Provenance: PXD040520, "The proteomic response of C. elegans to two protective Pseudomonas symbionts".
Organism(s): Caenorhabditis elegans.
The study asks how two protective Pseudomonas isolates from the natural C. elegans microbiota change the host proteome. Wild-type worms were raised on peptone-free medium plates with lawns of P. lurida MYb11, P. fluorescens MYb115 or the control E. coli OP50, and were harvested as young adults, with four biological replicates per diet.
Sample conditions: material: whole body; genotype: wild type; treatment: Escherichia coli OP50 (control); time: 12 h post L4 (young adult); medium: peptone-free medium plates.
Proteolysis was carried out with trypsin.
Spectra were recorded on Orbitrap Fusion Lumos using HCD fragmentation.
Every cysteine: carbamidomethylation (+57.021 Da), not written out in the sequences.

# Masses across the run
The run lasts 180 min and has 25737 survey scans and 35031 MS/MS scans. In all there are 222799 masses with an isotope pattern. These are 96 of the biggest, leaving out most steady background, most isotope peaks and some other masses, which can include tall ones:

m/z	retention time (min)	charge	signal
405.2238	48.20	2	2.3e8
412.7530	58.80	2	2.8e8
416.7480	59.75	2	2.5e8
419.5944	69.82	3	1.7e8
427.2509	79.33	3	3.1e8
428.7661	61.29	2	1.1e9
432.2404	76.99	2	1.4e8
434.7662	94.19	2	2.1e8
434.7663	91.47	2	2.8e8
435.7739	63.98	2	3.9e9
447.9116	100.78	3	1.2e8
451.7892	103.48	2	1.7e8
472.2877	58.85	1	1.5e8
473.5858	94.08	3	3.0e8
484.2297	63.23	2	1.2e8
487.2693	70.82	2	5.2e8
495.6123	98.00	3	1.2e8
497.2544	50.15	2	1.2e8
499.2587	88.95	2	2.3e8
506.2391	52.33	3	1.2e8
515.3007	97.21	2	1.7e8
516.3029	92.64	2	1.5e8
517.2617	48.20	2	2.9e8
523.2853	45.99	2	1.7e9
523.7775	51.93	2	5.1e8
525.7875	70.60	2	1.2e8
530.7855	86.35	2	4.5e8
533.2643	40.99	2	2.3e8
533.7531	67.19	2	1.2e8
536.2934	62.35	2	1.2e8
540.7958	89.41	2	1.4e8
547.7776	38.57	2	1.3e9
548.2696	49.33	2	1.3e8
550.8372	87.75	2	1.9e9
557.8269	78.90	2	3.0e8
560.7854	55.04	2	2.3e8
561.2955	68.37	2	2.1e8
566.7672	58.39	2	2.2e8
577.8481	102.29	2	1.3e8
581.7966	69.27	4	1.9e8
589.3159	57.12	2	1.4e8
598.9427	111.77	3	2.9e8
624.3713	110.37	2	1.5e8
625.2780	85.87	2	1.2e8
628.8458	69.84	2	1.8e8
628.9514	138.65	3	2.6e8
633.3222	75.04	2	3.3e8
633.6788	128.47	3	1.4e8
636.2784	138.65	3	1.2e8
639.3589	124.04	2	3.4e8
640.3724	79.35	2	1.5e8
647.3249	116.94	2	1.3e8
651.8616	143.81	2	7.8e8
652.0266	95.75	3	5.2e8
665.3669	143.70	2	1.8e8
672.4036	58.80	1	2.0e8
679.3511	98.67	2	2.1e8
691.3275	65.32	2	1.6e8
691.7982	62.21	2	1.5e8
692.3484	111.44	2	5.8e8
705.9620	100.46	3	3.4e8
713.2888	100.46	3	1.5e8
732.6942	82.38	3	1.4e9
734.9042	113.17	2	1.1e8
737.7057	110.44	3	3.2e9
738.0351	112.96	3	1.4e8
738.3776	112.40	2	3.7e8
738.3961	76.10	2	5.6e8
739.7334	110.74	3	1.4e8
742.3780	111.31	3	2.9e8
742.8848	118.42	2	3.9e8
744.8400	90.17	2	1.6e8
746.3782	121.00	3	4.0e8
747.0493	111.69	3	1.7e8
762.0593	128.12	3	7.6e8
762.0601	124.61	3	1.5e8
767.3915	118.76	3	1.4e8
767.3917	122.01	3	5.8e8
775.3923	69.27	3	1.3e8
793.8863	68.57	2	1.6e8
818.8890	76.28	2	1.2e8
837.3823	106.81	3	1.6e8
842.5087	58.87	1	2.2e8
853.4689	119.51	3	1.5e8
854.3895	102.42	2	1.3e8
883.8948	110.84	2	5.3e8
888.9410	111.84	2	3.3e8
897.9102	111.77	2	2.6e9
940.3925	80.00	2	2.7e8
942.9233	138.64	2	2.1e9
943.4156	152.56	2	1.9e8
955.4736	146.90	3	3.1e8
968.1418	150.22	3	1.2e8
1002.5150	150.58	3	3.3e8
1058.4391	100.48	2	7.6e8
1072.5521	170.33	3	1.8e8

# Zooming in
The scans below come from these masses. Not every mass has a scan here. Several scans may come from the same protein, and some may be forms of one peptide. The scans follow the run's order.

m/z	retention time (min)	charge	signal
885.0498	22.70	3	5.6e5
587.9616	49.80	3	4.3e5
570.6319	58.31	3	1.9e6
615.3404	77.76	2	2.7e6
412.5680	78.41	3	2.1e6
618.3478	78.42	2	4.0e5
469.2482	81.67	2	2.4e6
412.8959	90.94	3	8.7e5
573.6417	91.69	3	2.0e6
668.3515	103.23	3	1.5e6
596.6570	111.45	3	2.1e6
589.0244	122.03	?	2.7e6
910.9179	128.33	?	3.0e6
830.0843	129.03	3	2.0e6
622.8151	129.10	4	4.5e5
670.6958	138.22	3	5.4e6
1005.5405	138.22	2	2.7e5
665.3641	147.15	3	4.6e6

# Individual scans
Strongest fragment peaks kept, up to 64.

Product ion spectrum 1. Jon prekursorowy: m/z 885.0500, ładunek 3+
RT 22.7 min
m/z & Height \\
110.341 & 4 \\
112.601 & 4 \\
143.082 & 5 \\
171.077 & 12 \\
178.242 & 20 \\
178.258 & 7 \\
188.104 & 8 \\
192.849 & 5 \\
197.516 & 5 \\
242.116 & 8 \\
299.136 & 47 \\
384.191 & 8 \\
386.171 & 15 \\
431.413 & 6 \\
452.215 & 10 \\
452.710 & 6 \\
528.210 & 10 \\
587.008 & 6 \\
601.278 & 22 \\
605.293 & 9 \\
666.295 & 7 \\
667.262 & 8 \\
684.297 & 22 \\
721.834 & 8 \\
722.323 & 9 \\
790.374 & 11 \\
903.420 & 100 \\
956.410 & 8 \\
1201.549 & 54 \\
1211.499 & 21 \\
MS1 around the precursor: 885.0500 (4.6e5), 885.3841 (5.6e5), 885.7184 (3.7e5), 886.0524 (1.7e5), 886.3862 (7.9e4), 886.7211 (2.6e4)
Annotated peaks: nothing assigned
ID: unassigned

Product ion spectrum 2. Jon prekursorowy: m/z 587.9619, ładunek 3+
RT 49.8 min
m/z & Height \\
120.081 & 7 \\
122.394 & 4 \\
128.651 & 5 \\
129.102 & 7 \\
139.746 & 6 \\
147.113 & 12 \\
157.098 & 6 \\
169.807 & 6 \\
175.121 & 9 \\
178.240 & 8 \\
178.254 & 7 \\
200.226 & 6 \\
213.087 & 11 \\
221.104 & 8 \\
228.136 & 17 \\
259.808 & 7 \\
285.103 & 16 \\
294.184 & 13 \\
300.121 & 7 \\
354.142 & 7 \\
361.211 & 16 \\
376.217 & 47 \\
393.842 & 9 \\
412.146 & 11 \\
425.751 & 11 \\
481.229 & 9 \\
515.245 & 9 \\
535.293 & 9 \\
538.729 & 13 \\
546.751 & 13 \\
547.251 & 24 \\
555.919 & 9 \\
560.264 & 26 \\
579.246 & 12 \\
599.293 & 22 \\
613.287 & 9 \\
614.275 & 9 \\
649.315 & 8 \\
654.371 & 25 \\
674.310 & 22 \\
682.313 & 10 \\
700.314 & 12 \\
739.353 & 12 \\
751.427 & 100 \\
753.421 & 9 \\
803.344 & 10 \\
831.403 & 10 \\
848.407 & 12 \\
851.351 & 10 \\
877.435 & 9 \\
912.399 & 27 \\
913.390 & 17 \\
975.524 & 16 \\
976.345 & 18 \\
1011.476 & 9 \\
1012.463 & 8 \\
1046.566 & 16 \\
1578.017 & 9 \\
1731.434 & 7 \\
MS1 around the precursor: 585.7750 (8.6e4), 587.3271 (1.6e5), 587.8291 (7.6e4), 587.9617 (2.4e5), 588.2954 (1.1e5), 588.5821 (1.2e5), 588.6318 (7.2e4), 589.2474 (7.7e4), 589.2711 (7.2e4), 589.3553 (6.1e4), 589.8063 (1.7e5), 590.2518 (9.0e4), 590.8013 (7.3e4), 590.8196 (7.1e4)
Annotated peaks: {"175.121": "y1 +R", "654.371": "y6", "751.427": "y7 +P", "376.217": "y7^2", "425.751": "y8^2 +V", "285.103": "b2 +M(ox)H", "613.287": "b5 +TIN", "700.314": "b6 +S", "912.399": "b8 +PD", "1011.476": "b9 +V", "221.104": "b2-CH4SO", "481.229": "b4-H2O", "682.313": "b6-H2O", "300.121": "SPD internal"}
ID: M(ox)HTINSPDVPSAHAIR [0.90]

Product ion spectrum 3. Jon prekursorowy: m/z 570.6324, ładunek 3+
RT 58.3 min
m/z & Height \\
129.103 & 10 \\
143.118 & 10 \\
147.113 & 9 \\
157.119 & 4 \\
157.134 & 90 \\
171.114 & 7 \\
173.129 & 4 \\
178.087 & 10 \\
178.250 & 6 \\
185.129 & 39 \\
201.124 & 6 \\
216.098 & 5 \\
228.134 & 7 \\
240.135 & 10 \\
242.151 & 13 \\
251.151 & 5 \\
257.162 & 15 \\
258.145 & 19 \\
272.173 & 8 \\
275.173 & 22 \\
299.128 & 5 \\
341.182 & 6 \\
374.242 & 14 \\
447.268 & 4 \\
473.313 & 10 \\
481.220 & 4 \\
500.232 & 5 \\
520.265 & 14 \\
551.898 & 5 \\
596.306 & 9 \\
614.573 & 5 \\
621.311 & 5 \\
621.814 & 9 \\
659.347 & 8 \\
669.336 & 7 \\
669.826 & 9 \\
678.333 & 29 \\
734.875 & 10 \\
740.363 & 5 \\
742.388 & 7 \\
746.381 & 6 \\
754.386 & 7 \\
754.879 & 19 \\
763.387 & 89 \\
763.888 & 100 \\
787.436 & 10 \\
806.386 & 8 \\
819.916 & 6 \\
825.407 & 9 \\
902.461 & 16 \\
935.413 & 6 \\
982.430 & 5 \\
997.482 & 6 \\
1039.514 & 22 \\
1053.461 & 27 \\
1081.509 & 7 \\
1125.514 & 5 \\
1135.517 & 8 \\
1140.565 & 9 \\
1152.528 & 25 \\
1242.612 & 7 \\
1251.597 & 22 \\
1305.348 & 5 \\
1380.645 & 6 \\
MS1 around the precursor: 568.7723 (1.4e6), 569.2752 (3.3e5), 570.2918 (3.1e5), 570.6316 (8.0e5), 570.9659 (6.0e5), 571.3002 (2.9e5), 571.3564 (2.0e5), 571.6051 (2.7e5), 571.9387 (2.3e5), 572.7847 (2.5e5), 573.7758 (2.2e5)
Annotated peaks: {"147.113": "y1 +K", "275.173": "y2 +Q", "374.242": "y3 +V", "473.313": "y4 +V", "787.436": "y7 +NAE", "902.461": "y8 +D", "1039.514": "y9 +H", "520.265": "y9^2", "1140.565": "y10 +T", "621.311": "y11^2 +T", "678.333": "y12^2 +N", "734.875": "y13^2 +L", "763.387": "y14^2 +G", "185.129": "b2 +AL", "242.151": "b3 +G", "129.103": "y1-H2O", "257.162": "y2-H2O", "258.145": "y2-NH3", "669.336": "y12-H2O^2", "669.826": "y12-NH3^2", "754.386": "y14-H2O^2", "754.879": "y14-NH3^2", "157.134": "a2", "143.118": "LG-CO internal", "171.114": "LG internal", "216.098": "NT internal", "228.134": "LN internal", "763.888": "y14^2+i"}
ID: ALGLNTTHDNAEVVQK [0.99]

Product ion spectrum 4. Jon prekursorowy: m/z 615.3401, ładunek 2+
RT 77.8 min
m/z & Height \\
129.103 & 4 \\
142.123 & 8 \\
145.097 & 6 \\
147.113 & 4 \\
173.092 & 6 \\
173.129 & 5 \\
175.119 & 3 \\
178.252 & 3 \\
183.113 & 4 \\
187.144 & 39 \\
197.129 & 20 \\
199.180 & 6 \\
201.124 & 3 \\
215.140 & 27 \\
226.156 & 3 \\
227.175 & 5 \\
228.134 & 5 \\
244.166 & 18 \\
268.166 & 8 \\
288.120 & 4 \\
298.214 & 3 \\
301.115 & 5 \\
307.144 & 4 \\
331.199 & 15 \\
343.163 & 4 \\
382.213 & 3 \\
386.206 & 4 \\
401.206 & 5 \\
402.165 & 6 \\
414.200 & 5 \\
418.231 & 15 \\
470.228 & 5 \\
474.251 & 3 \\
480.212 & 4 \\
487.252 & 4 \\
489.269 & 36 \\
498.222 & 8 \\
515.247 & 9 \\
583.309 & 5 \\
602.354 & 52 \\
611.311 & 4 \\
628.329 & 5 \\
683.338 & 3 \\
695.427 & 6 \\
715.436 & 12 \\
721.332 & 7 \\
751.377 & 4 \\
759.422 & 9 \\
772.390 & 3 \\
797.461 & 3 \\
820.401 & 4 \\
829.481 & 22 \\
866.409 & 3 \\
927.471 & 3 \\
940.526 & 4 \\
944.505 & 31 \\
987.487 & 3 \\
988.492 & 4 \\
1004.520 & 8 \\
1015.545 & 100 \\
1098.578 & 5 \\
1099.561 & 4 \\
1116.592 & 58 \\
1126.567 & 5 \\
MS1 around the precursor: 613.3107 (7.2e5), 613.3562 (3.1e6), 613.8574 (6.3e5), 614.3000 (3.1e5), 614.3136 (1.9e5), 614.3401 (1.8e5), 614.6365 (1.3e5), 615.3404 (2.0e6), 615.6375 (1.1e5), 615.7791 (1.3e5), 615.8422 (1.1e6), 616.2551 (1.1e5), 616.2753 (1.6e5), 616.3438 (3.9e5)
Annotated peaks: {"147.113": "y1 +K", "244.166": "y2 +P", "331.199": "y3 +S", "418.231": "y4 +S", "489.269": "y5 +A", "602.354": "y6 +I", "715.436": "y7 +I", "829.481": "y8 +N", "944.505": "y9 +D", "1015.545": "y10 +A", "1116.592": "y11 +T", "215.140": "b2 +IT", "401.206": "b4 +AD", "515.247": "b5 +N", "628.329": "b6 +I", "129.103": "y1-H2O", "226.156": "y2-H2O", "1098.578": "y11-H2O", "1099.561": "y11-NH3", "197.129": "b2-H2O", "268.166": "b3-H2O", "498.222": "b5-NH3", "611.311": "b6-NH3", "187.144": "a2", "487.252": "a5", "145.097": "TA-CO internal", "173.092": "TA internal", "228.134": "NI internal", "288.120": "TAD internal", "301.115": "ADN internal", "343.163": "DNI internal", "402.165": "TADN internal", "414.200": "ADNI internal"}
ID: ITADNIIASSPK [0.99]
Further peaks fit a co-eluting peptide: IIALVNSTM(ox)PR (2+), giving y1 175.119, b2 227.175, b3 298.214, y6 721.332, y7 820.401, y9 1004.520

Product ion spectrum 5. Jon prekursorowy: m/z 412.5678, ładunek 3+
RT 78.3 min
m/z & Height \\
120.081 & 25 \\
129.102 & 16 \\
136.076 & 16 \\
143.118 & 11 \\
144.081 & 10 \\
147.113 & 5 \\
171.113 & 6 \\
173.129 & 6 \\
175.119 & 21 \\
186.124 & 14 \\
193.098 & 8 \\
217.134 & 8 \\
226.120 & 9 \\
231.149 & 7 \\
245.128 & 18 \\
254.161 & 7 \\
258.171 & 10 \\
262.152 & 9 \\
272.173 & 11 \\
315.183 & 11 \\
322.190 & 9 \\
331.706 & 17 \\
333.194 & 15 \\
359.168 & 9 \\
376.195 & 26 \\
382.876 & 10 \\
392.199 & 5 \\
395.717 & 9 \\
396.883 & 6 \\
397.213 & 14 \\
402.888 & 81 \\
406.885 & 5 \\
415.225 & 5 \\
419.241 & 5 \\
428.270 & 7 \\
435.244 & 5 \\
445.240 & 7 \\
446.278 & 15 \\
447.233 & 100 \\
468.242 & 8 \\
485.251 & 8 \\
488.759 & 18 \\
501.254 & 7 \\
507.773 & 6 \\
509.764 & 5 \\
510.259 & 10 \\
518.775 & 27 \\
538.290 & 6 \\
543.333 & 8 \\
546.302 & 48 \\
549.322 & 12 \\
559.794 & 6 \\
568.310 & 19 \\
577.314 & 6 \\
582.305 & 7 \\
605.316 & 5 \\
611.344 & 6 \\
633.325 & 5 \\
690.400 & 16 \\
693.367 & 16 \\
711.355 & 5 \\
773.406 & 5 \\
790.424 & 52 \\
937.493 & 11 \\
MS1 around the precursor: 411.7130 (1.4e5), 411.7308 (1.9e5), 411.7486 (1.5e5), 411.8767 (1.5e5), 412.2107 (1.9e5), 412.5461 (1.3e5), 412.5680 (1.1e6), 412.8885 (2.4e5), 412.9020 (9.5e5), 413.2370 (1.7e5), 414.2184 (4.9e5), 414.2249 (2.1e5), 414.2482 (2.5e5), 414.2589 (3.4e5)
Annotated peaks: {"175.119": "y1 +R", "262.152": "y2 +S", "376.195": "y3 +N", "447.233": "y4 +A", "546.302": "y5 +V", "693.367": "y6 +F", "790.424": "y7 +P", "395.717": "y7^2", "937.493": "y8 +F", "171.113": "b2 +IG", "446.278": "b4 +KF", "543.333": "b5 +P", "272.173": "b5^2", "690.400": "b6 +F", "245.128": "y2-NH3", "359.168": "y3-NH3", "428.270": "b4-H2O", "143.118": "a2", "186.124": "GK internal", "333.194": "GKF internal", "392.199": "FPF internal", "120.081": "Imm-F"}
ID: IGKFPFVANSR [0.99]

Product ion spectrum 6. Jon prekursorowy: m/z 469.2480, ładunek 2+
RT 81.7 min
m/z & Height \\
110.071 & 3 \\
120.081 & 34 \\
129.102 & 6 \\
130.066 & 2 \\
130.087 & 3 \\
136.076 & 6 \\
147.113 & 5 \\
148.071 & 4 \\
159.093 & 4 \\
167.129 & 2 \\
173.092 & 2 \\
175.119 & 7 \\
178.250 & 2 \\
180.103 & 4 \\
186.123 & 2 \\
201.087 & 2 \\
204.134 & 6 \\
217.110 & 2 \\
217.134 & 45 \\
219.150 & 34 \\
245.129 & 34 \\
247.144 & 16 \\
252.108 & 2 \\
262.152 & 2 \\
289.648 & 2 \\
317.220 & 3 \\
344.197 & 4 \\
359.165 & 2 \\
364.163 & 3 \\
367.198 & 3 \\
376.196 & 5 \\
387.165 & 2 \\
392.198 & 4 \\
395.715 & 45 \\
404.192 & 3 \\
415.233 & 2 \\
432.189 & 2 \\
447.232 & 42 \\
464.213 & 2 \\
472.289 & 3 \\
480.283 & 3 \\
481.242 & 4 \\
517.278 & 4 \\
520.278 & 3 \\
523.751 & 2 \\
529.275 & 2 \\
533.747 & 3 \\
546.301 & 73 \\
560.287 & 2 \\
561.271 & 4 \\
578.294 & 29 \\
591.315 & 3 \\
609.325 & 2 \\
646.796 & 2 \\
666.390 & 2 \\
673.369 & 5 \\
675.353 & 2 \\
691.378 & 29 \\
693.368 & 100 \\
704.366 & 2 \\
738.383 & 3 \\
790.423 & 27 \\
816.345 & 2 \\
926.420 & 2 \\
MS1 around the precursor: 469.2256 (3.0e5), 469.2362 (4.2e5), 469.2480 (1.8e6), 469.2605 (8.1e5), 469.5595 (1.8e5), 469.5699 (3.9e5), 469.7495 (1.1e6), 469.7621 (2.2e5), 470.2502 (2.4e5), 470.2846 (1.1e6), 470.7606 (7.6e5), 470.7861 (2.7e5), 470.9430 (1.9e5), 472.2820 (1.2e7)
Compared with scan 5, this peptide measures about 298.20 Da lighter. Recurring here: scan 5's y1, y2, y3, y4, y5, y6, y7 and y7^2. Shifted by that mass: scan 5's b5 to 245.129 (b2 here), b6 to 392.198 (b3 here).
Annotated peaks: {"175.119": "y1 +R", "262.152": "y2 +S", "376.196": "y3 +N", "447.232": "y4 +A", "546.301": "y5 +V", "693.368": "y6 +F", "790.423": "y7 +P", "395.715": "y7^2", "245.129": "b2 +FP", "392.198": "b3 +F", "359.165": "y3-NH3", "529.275": "y5-NH3", "675.353": "y6-H2O", "217.134": "a2", "219.150": "FV-CO internal", "247.144": "FV internal", "344.197": "PFV internal", "415.233": "PFVA internal", "120.081": "Imm-F"}
ID: FPFVANSR [0.99]

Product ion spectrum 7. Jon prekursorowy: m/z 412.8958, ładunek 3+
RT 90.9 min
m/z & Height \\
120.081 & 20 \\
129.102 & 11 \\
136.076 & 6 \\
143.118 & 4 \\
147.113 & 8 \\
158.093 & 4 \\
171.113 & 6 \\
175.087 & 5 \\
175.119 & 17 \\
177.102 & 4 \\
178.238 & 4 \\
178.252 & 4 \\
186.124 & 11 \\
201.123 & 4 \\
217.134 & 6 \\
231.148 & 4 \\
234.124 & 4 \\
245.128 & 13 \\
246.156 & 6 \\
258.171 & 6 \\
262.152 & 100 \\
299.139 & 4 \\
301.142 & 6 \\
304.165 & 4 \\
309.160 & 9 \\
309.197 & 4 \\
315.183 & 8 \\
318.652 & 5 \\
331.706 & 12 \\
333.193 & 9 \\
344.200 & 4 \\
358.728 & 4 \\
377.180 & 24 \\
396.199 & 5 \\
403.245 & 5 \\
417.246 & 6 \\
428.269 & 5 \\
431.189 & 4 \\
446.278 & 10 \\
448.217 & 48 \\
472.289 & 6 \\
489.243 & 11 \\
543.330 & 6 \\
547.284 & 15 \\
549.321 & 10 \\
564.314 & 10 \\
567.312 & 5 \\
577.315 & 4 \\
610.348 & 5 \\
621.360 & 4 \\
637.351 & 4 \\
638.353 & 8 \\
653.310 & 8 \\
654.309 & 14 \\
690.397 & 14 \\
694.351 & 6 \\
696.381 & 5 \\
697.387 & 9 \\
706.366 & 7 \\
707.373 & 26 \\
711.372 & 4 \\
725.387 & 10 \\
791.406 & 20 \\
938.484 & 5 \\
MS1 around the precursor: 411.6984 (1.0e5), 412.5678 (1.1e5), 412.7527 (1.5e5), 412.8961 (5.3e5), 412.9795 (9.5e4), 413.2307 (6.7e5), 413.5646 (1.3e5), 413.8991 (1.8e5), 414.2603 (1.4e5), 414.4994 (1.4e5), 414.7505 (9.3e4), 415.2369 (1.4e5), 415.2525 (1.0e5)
Compared with scan 5, the neutral mass is about 0.98 Da heavier. The peaks in common include that scan's b2, b4, b5, b6, y1 and y2. Moved by the same mass: scan 5's y3 to 377.180, y4 to 448.217, y5 to 547.284, y6 to 694.351, y7 to 791.406.
Annotated peaks: {"175.119": "y1 +R", "262.152": "y2 +S", "377.180": "y3 +N(deam)", "448.217": "y4 +A", "547.284": "y5 +V", "694.351": "y6 +F", "791.406": "y7 +P", "938.484": "y8 +F", "171.113": "b2 +IG", "446.278": "b4 +KF", "543.330": "b5 +P", "690.397": "b6 +F", "158.093": "y1-NH3", "245.128": "y2-NH3", "431.189": "y4-NH3", "428.269": "b4-H2O", "143.118": "a2", "186.124": "GK internal", "333.193": "GKF internal", "344.200": "PFV internal", "120.081": "Imm-F"}
ID: IGKFPFVAN(deam)SR [0.99]

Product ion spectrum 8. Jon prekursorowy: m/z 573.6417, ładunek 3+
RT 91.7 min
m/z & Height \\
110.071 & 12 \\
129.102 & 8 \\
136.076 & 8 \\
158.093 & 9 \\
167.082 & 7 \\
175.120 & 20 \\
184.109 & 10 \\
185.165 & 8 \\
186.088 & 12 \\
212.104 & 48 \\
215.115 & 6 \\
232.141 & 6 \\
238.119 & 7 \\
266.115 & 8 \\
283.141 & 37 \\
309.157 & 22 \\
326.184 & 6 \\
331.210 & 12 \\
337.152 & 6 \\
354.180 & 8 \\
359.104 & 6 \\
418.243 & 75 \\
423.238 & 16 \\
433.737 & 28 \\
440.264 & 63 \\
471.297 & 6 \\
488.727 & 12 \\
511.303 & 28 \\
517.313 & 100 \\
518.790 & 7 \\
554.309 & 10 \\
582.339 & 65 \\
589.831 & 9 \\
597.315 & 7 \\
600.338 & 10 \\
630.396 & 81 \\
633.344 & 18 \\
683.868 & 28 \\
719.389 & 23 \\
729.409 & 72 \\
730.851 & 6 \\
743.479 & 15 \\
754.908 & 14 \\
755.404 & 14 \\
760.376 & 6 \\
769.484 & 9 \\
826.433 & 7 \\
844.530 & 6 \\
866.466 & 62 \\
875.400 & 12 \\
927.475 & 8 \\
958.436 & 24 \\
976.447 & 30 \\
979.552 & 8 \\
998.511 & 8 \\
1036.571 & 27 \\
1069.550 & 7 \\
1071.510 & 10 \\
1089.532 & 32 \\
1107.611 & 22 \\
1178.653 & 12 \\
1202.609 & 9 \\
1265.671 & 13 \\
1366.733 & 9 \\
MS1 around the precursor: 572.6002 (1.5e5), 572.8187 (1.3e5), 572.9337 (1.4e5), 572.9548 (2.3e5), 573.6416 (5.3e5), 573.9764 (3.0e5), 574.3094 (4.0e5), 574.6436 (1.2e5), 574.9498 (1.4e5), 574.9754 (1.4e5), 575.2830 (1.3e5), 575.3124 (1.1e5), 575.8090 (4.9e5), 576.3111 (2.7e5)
Annotated peaks: {"175.120": "y1 +R", "232.141": "y2 +G", "331.210": "y3 +V", "418.243": "y4 +S", "517.313": "y5 +V", "630.396": "y6 +L", "743.479": "y7 +L", "844.530": "y8 +T", "471.297": "b4", "600.338": "b5 +E", "760.376": "b6 +C", "875.400": "b7 +D", "976.447": "b8 +T", "488.727": "b8^2", "1089.532": "b9 +L", "1202.609": "b10 +L", "158.093": "y1-NH3", "215.115": "y2-NH3", "958.436": "b8-H2O", "1071.510": "b9-H2O"}
ID: KQTLECDTLLVSVGR [0.99]

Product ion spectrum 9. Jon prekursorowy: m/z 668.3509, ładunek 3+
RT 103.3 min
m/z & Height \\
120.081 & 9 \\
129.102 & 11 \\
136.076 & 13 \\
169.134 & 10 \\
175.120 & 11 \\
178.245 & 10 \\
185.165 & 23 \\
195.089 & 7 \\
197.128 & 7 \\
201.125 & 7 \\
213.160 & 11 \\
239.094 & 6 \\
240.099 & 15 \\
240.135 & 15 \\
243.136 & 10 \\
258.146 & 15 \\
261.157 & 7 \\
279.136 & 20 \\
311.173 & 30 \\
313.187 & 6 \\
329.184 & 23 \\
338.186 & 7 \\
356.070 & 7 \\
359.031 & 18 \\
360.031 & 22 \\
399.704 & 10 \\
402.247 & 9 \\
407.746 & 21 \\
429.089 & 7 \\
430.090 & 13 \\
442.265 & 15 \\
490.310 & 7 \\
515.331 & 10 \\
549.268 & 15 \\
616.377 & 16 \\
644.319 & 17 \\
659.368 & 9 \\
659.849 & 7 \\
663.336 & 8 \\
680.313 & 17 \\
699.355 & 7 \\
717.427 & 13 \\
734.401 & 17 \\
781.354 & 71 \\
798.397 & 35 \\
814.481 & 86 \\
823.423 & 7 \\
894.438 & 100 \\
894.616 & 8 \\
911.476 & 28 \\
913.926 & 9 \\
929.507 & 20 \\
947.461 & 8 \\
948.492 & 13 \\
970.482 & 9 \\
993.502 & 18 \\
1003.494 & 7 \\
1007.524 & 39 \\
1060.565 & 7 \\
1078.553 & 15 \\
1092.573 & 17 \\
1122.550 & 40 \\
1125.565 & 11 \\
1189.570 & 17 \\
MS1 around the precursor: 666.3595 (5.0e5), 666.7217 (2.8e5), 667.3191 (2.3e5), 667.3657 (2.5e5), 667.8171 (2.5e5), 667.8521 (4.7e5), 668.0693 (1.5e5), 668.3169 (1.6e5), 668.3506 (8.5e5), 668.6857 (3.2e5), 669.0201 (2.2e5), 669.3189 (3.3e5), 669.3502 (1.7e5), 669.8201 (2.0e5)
Annotated peaks: {"175.120": "y1 +R", "402.247": "y3 +LN", "515.331": "y4 +I", "616.377": "y5 +T", "717.427": "y6 +T", "814.481": "y7 +P", "407.746": "y7^2", "929.507": "y8 +D", "1092.573": "y9 +Y", "644.319": "b6", "798.397": "b8 +PG", "399.704": "b8^2", "911.476": "b9 +I", "1189.570": "b11 +YD", "734.401": "b8-CH4SO", "1125.565": "b11-CH4SO", "169.134": "PV-CO internal", "197.128": "PV internal", "442.265": "TILN internal", "136.076": "Imm-Y"}
ID: RPVM(ox)SGPGIYDPTTILNR [0.99]

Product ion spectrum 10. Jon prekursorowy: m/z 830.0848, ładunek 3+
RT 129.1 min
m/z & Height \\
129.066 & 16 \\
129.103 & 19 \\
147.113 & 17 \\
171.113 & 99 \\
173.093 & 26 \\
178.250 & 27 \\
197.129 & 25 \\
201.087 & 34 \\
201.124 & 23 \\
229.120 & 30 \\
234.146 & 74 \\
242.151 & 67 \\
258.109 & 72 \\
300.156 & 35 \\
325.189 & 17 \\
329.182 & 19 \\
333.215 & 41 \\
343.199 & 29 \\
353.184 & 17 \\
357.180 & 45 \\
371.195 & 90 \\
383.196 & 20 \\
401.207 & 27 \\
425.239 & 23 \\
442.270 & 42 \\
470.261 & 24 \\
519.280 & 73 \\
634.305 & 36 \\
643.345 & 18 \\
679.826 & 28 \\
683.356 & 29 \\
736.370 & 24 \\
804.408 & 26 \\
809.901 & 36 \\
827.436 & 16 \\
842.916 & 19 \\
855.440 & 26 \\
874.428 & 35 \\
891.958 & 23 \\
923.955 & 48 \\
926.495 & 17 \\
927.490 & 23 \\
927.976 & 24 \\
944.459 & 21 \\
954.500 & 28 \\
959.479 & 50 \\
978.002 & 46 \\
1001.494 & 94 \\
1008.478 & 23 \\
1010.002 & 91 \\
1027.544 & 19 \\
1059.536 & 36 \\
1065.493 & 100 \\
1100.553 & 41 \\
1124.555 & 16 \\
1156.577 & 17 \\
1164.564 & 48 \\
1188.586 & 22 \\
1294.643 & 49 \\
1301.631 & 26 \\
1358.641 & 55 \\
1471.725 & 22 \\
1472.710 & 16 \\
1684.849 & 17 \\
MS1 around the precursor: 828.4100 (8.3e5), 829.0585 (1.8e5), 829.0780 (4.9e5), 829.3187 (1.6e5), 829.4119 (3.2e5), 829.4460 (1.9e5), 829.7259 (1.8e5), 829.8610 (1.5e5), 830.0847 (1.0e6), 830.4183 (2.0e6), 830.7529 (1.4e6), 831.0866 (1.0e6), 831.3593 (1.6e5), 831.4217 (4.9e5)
Annotated peaks: {"147.113": "y1 +K", "234.146": "y2 +S", "333.215": "y3 +V", "519.280": "y5 +GE", "634.305": "y6 +D", "804.408": "y8 +GI", "1008.478": "y10 +GM(ox)", "1065.493": "y11 +G", "1164.564": "y12 +V", "1301.631": "y13 +H", "1358.641": "y14 +G", "679.826": "y14^2", "1471.725": "y15 +L", "736.370": "y15^2", "809.901": "y16^2 +F", "874.428": "y17^2 +E", "923.955": "y18^2 +V", "959.479": "y19^2 +A", "1010.002": "y20^2 +T", "1059.536": "y21^2 +V", "171.113": "b2 +LG", "242.151": "b3 +A", "371.195": "b4 +E", "470.261": "b5 +V", "1684.849": "b17", "842.916": "b17^2", "927.976": "b19^2 +GI", "129.103": "y1-H2O", "1294.643": "y14-CH4SO", "891.958": "y18-CH4SO^2", "978.002": "y20-CH4SO^2", "1001.494": "y20-NH3^2", "353.184": "b4-H2O", "343.199": "a4", "442.270": "a5", "129.066": "GA internal", "173.093": "TA internal", "201.087": "AE internal", "201.124": "VT internal", "229.120": "EV internal", "258.109": "GAE internal", "300.156": "AEV internal", "357.180": "GAEV internal", "401.207": "AEVT internal"}
ID: LGAEVTAVEFLGHVGGM(ox)GIDGEVSK [0.99]

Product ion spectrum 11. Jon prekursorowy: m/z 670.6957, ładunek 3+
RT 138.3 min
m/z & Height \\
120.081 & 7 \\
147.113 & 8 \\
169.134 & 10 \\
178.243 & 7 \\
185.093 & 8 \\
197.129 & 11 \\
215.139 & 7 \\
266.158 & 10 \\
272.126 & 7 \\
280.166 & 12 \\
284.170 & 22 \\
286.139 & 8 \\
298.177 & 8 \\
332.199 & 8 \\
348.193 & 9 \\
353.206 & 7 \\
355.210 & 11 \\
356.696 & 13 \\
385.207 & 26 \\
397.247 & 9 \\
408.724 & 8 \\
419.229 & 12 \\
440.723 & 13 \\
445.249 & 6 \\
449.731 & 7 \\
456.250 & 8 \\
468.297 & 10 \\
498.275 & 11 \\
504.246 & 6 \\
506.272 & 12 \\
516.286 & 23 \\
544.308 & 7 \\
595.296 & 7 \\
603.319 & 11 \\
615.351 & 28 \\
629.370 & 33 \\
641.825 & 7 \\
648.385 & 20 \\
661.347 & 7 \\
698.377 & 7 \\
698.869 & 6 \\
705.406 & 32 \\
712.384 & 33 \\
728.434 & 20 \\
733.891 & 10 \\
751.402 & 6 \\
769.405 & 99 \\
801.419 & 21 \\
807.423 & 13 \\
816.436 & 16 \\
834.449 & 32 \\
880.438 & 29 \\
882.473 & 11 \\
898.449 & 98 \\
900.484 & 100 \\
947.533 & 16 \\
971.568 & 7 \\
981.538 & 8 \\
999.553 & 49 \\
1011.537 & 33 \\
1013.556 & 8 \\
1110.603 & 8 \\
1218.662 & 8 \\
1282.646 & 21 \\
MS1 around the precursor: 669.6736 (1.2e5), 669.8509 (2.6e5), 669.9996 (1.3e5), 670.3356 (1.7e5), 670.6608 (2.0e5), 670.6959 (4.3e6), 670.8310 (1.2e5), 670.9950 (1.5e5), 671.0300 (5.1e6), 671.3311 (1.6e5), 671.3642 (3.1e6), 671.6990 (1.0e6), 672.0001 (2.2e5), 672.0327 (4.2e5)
Annotated peaks: {"147.113": "y1 +K", "284.170": "y2 +H", "355.210": "y3 +A", "468.297": "y4 +L", "712.384": "y6 +PM(ox)", "356.696": "y6^2", "769.405": "y7 +G", "385.207": "y7^2", "898.449": "y8 +E", "449.731": "y8^2", "1011.537": "y9 +I", "506.272": "y9^2", "1110.603": "y10 +V", "1282.646": "y12 +GD", "641.825": "y12^2", "698.377": "y13^2 +I", "733.891": "y14^2 +A", "807.423": "y15^2 +F", "197.129": "b2 +VP", "397.247": "b4 +SI", "544.308": "b5 +F", "615.351": "b6 +A", "728.434": "b7 +I", "900.484": "b9 +GD", "999.553": "b10 +V", "648.385": "y6-CH4SO", "705.406": "y7-CH4SO", "353.206": "y7-CH4SO^2", "834.449": "y8-CH4SO", "880.438": "y8-H2O", "440.723": "y8-H2O^2", "947.533": "y9-CH4SO", "882.473": "b9-H2O", "981.538": "b10-H2O", "169.134": "a2", "185.093": "PS internal", "272.126": "GDV internal", "280.166": "PSI-H2O internal", "286.139": "IGD internal", "298.177": "PSI internal", "332.199": "IFA internal", "348.193": "SIF internal", "419.229": "SIFA internal", "445.249": "PSIF internal", "516.286": "PSIFA internal", "629.370": "PSIFAI internal", "120.081": "Imm-F"}
ID: VPSIFAIGDVIEGPM(ox)LAHK [0.98]

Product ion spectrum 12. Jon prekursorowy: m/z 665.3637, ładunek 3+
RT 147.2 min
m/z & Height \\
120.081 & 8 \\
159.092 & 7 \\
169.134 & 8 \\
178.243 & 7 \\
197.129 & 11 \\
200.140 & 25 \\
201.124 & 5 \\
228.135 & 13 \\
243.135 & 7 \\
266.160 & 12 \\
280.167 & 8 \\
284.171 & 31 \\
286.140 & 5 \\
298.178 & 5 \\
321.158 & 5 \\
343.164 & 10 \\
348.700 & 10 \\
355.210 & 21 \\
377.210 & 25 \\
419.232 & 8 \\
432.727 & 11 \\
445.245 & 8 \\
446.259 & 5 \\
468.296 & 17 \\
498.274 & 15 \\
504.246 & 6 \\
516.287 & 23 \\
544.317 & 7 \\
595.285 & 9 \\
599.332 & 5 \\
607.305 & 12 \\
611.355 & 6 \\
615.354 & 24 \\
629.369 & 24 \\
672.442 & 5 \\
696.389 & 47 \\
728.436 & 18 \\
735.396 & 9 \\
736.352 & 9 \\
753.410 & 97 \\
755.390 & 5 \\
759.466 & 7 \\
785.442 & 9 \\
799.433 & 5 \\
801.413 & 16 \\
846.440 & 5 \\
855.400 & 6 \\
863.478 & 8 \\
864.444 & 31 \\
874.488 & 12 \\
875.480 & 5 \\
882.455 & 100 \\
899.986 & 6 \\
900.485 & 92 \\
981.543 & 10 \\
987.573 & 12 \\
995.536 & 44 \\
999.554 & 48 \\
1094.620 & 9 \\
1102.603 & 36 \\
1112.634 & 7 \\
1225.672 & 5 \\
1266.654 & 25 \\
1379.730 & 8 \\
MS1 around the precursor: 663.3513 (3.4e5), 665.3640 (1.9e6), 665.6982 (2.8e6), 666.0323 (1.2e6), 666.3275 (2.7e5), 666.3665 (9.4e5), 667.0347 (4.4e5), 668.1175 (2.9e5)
Against scan 11, the neutral mass is about 16.00 Da lighter. Shared peaks include scan 11's b5, b6, b7, b9, b10, y2, y3 and y4. Moved by the same mass, divided by the ion's charge: that scan's y6 to 696.389, y6^2 to 348.700, y7 to 753.410, y7^2 to 377.210, y8 to 882.455.
Annotated peaks: {"284.171": "y2 +HK", "355.210": "y3 +A", "468.296": "y4 +L", "599.332": "y5 +M", "696.389": "y6 +P", "348.700": "y6^2", "753.410": "y7 +G", "377.210": "y7^2", "882.455": "y8 +E", "995.536": "y9 +I", "498.274": "y9^2", "1094.620": "y10 +V", "1266.654": "y12 +GD", "1379.730": "y13 +I", "799.433": "y15^2 +FA", "197.129": "b2 +VP", "544.317": "b5 +SIF", "615.354": "b6 +A", "728.436": "b7 +I", "785.442": "b8 +G", "900.485": "b9 +D", "999.554": "b10 +V", "1112.634": "b11 +I", "266.160": "y2-H2O", "864.444": "y8-H2O", "432.727": "y8-H2O^2", "981.543": "b10-H2O", "169.134": "a2", "201.124": "SI internal", "243.135": "IE internal", "280.167": "PSI-H2O internal", "286.140": "IGD internal", "298.178": "PSI internal", "419.232": "SIFA internal", "445.245": "PSIF internal", "516.287": "PSIFA internal", "629.369": "PSIFAI internal", "120.081": "Imm-F"}
ID: VPSIFAIGDVIEGPMLAHK [0.99]

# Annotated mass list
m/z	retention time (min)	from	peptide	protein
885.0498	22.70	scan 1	unassigned	-
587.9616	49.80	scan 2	M(ox)HTINSPDVPSAHAIR	lec-8
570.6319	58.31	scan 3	ALGLNTTHDNAEVVQK	pycr-1
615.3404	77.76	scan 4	ITADNIIASSPK	pycr-1
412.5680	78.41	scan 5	IGKFPFVANSR	dld-1
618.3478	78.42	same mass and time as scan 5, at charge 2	IGKFPFVANSR	dld-1
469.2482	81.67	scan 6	FPFVANSR	dld-1
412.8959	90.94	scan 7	IGKFPFVAN(deam)SR	dld-1
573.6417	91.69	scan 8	KQTLECDTLLVSVGR	dld-1
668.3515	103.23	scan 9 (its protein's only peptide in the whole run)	RPVM(ox)SGPGIYDPTTILNR	cni-1 (rests on one peptide)
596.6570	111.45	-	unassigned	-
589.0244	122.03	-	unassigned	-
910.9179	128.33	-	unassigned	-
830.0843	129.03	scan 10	LGAEVTAVEFLGHVGGM(ox)GIDGEVSK	dld-1
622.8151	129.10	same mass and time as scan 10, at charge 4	LGAEVTAVEFLGHVGGM(ox)GIDGEVSK	dld-1
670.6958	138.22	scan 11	VPSIFAIGDVIEGPM(ox)LAHK	dld-1
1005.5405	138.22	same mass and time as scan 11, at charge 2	VPSIFAIGDVIEGPM(ox)LAHK	dld-1
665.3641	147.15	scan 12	VPSIFAIGDVIEGPMLAHK	dld-1

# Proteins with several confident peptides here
- Scans 3 and 4: 2 peptides of Pyrroline-5-carboxylate reductase (pycr-1, Q21544). These scans cover residues 25-36 and 47-62 of its 293 residues.
- Scans 5, 6, 7, 8, 10, 11 and 12: 5 peptides of Dihydrolipoyl dehydrogenase, mitochondrial (dld-1, O17953). These scans cover residues 221-245, 286-300, 332-350 and 403-413 of its 495 residues.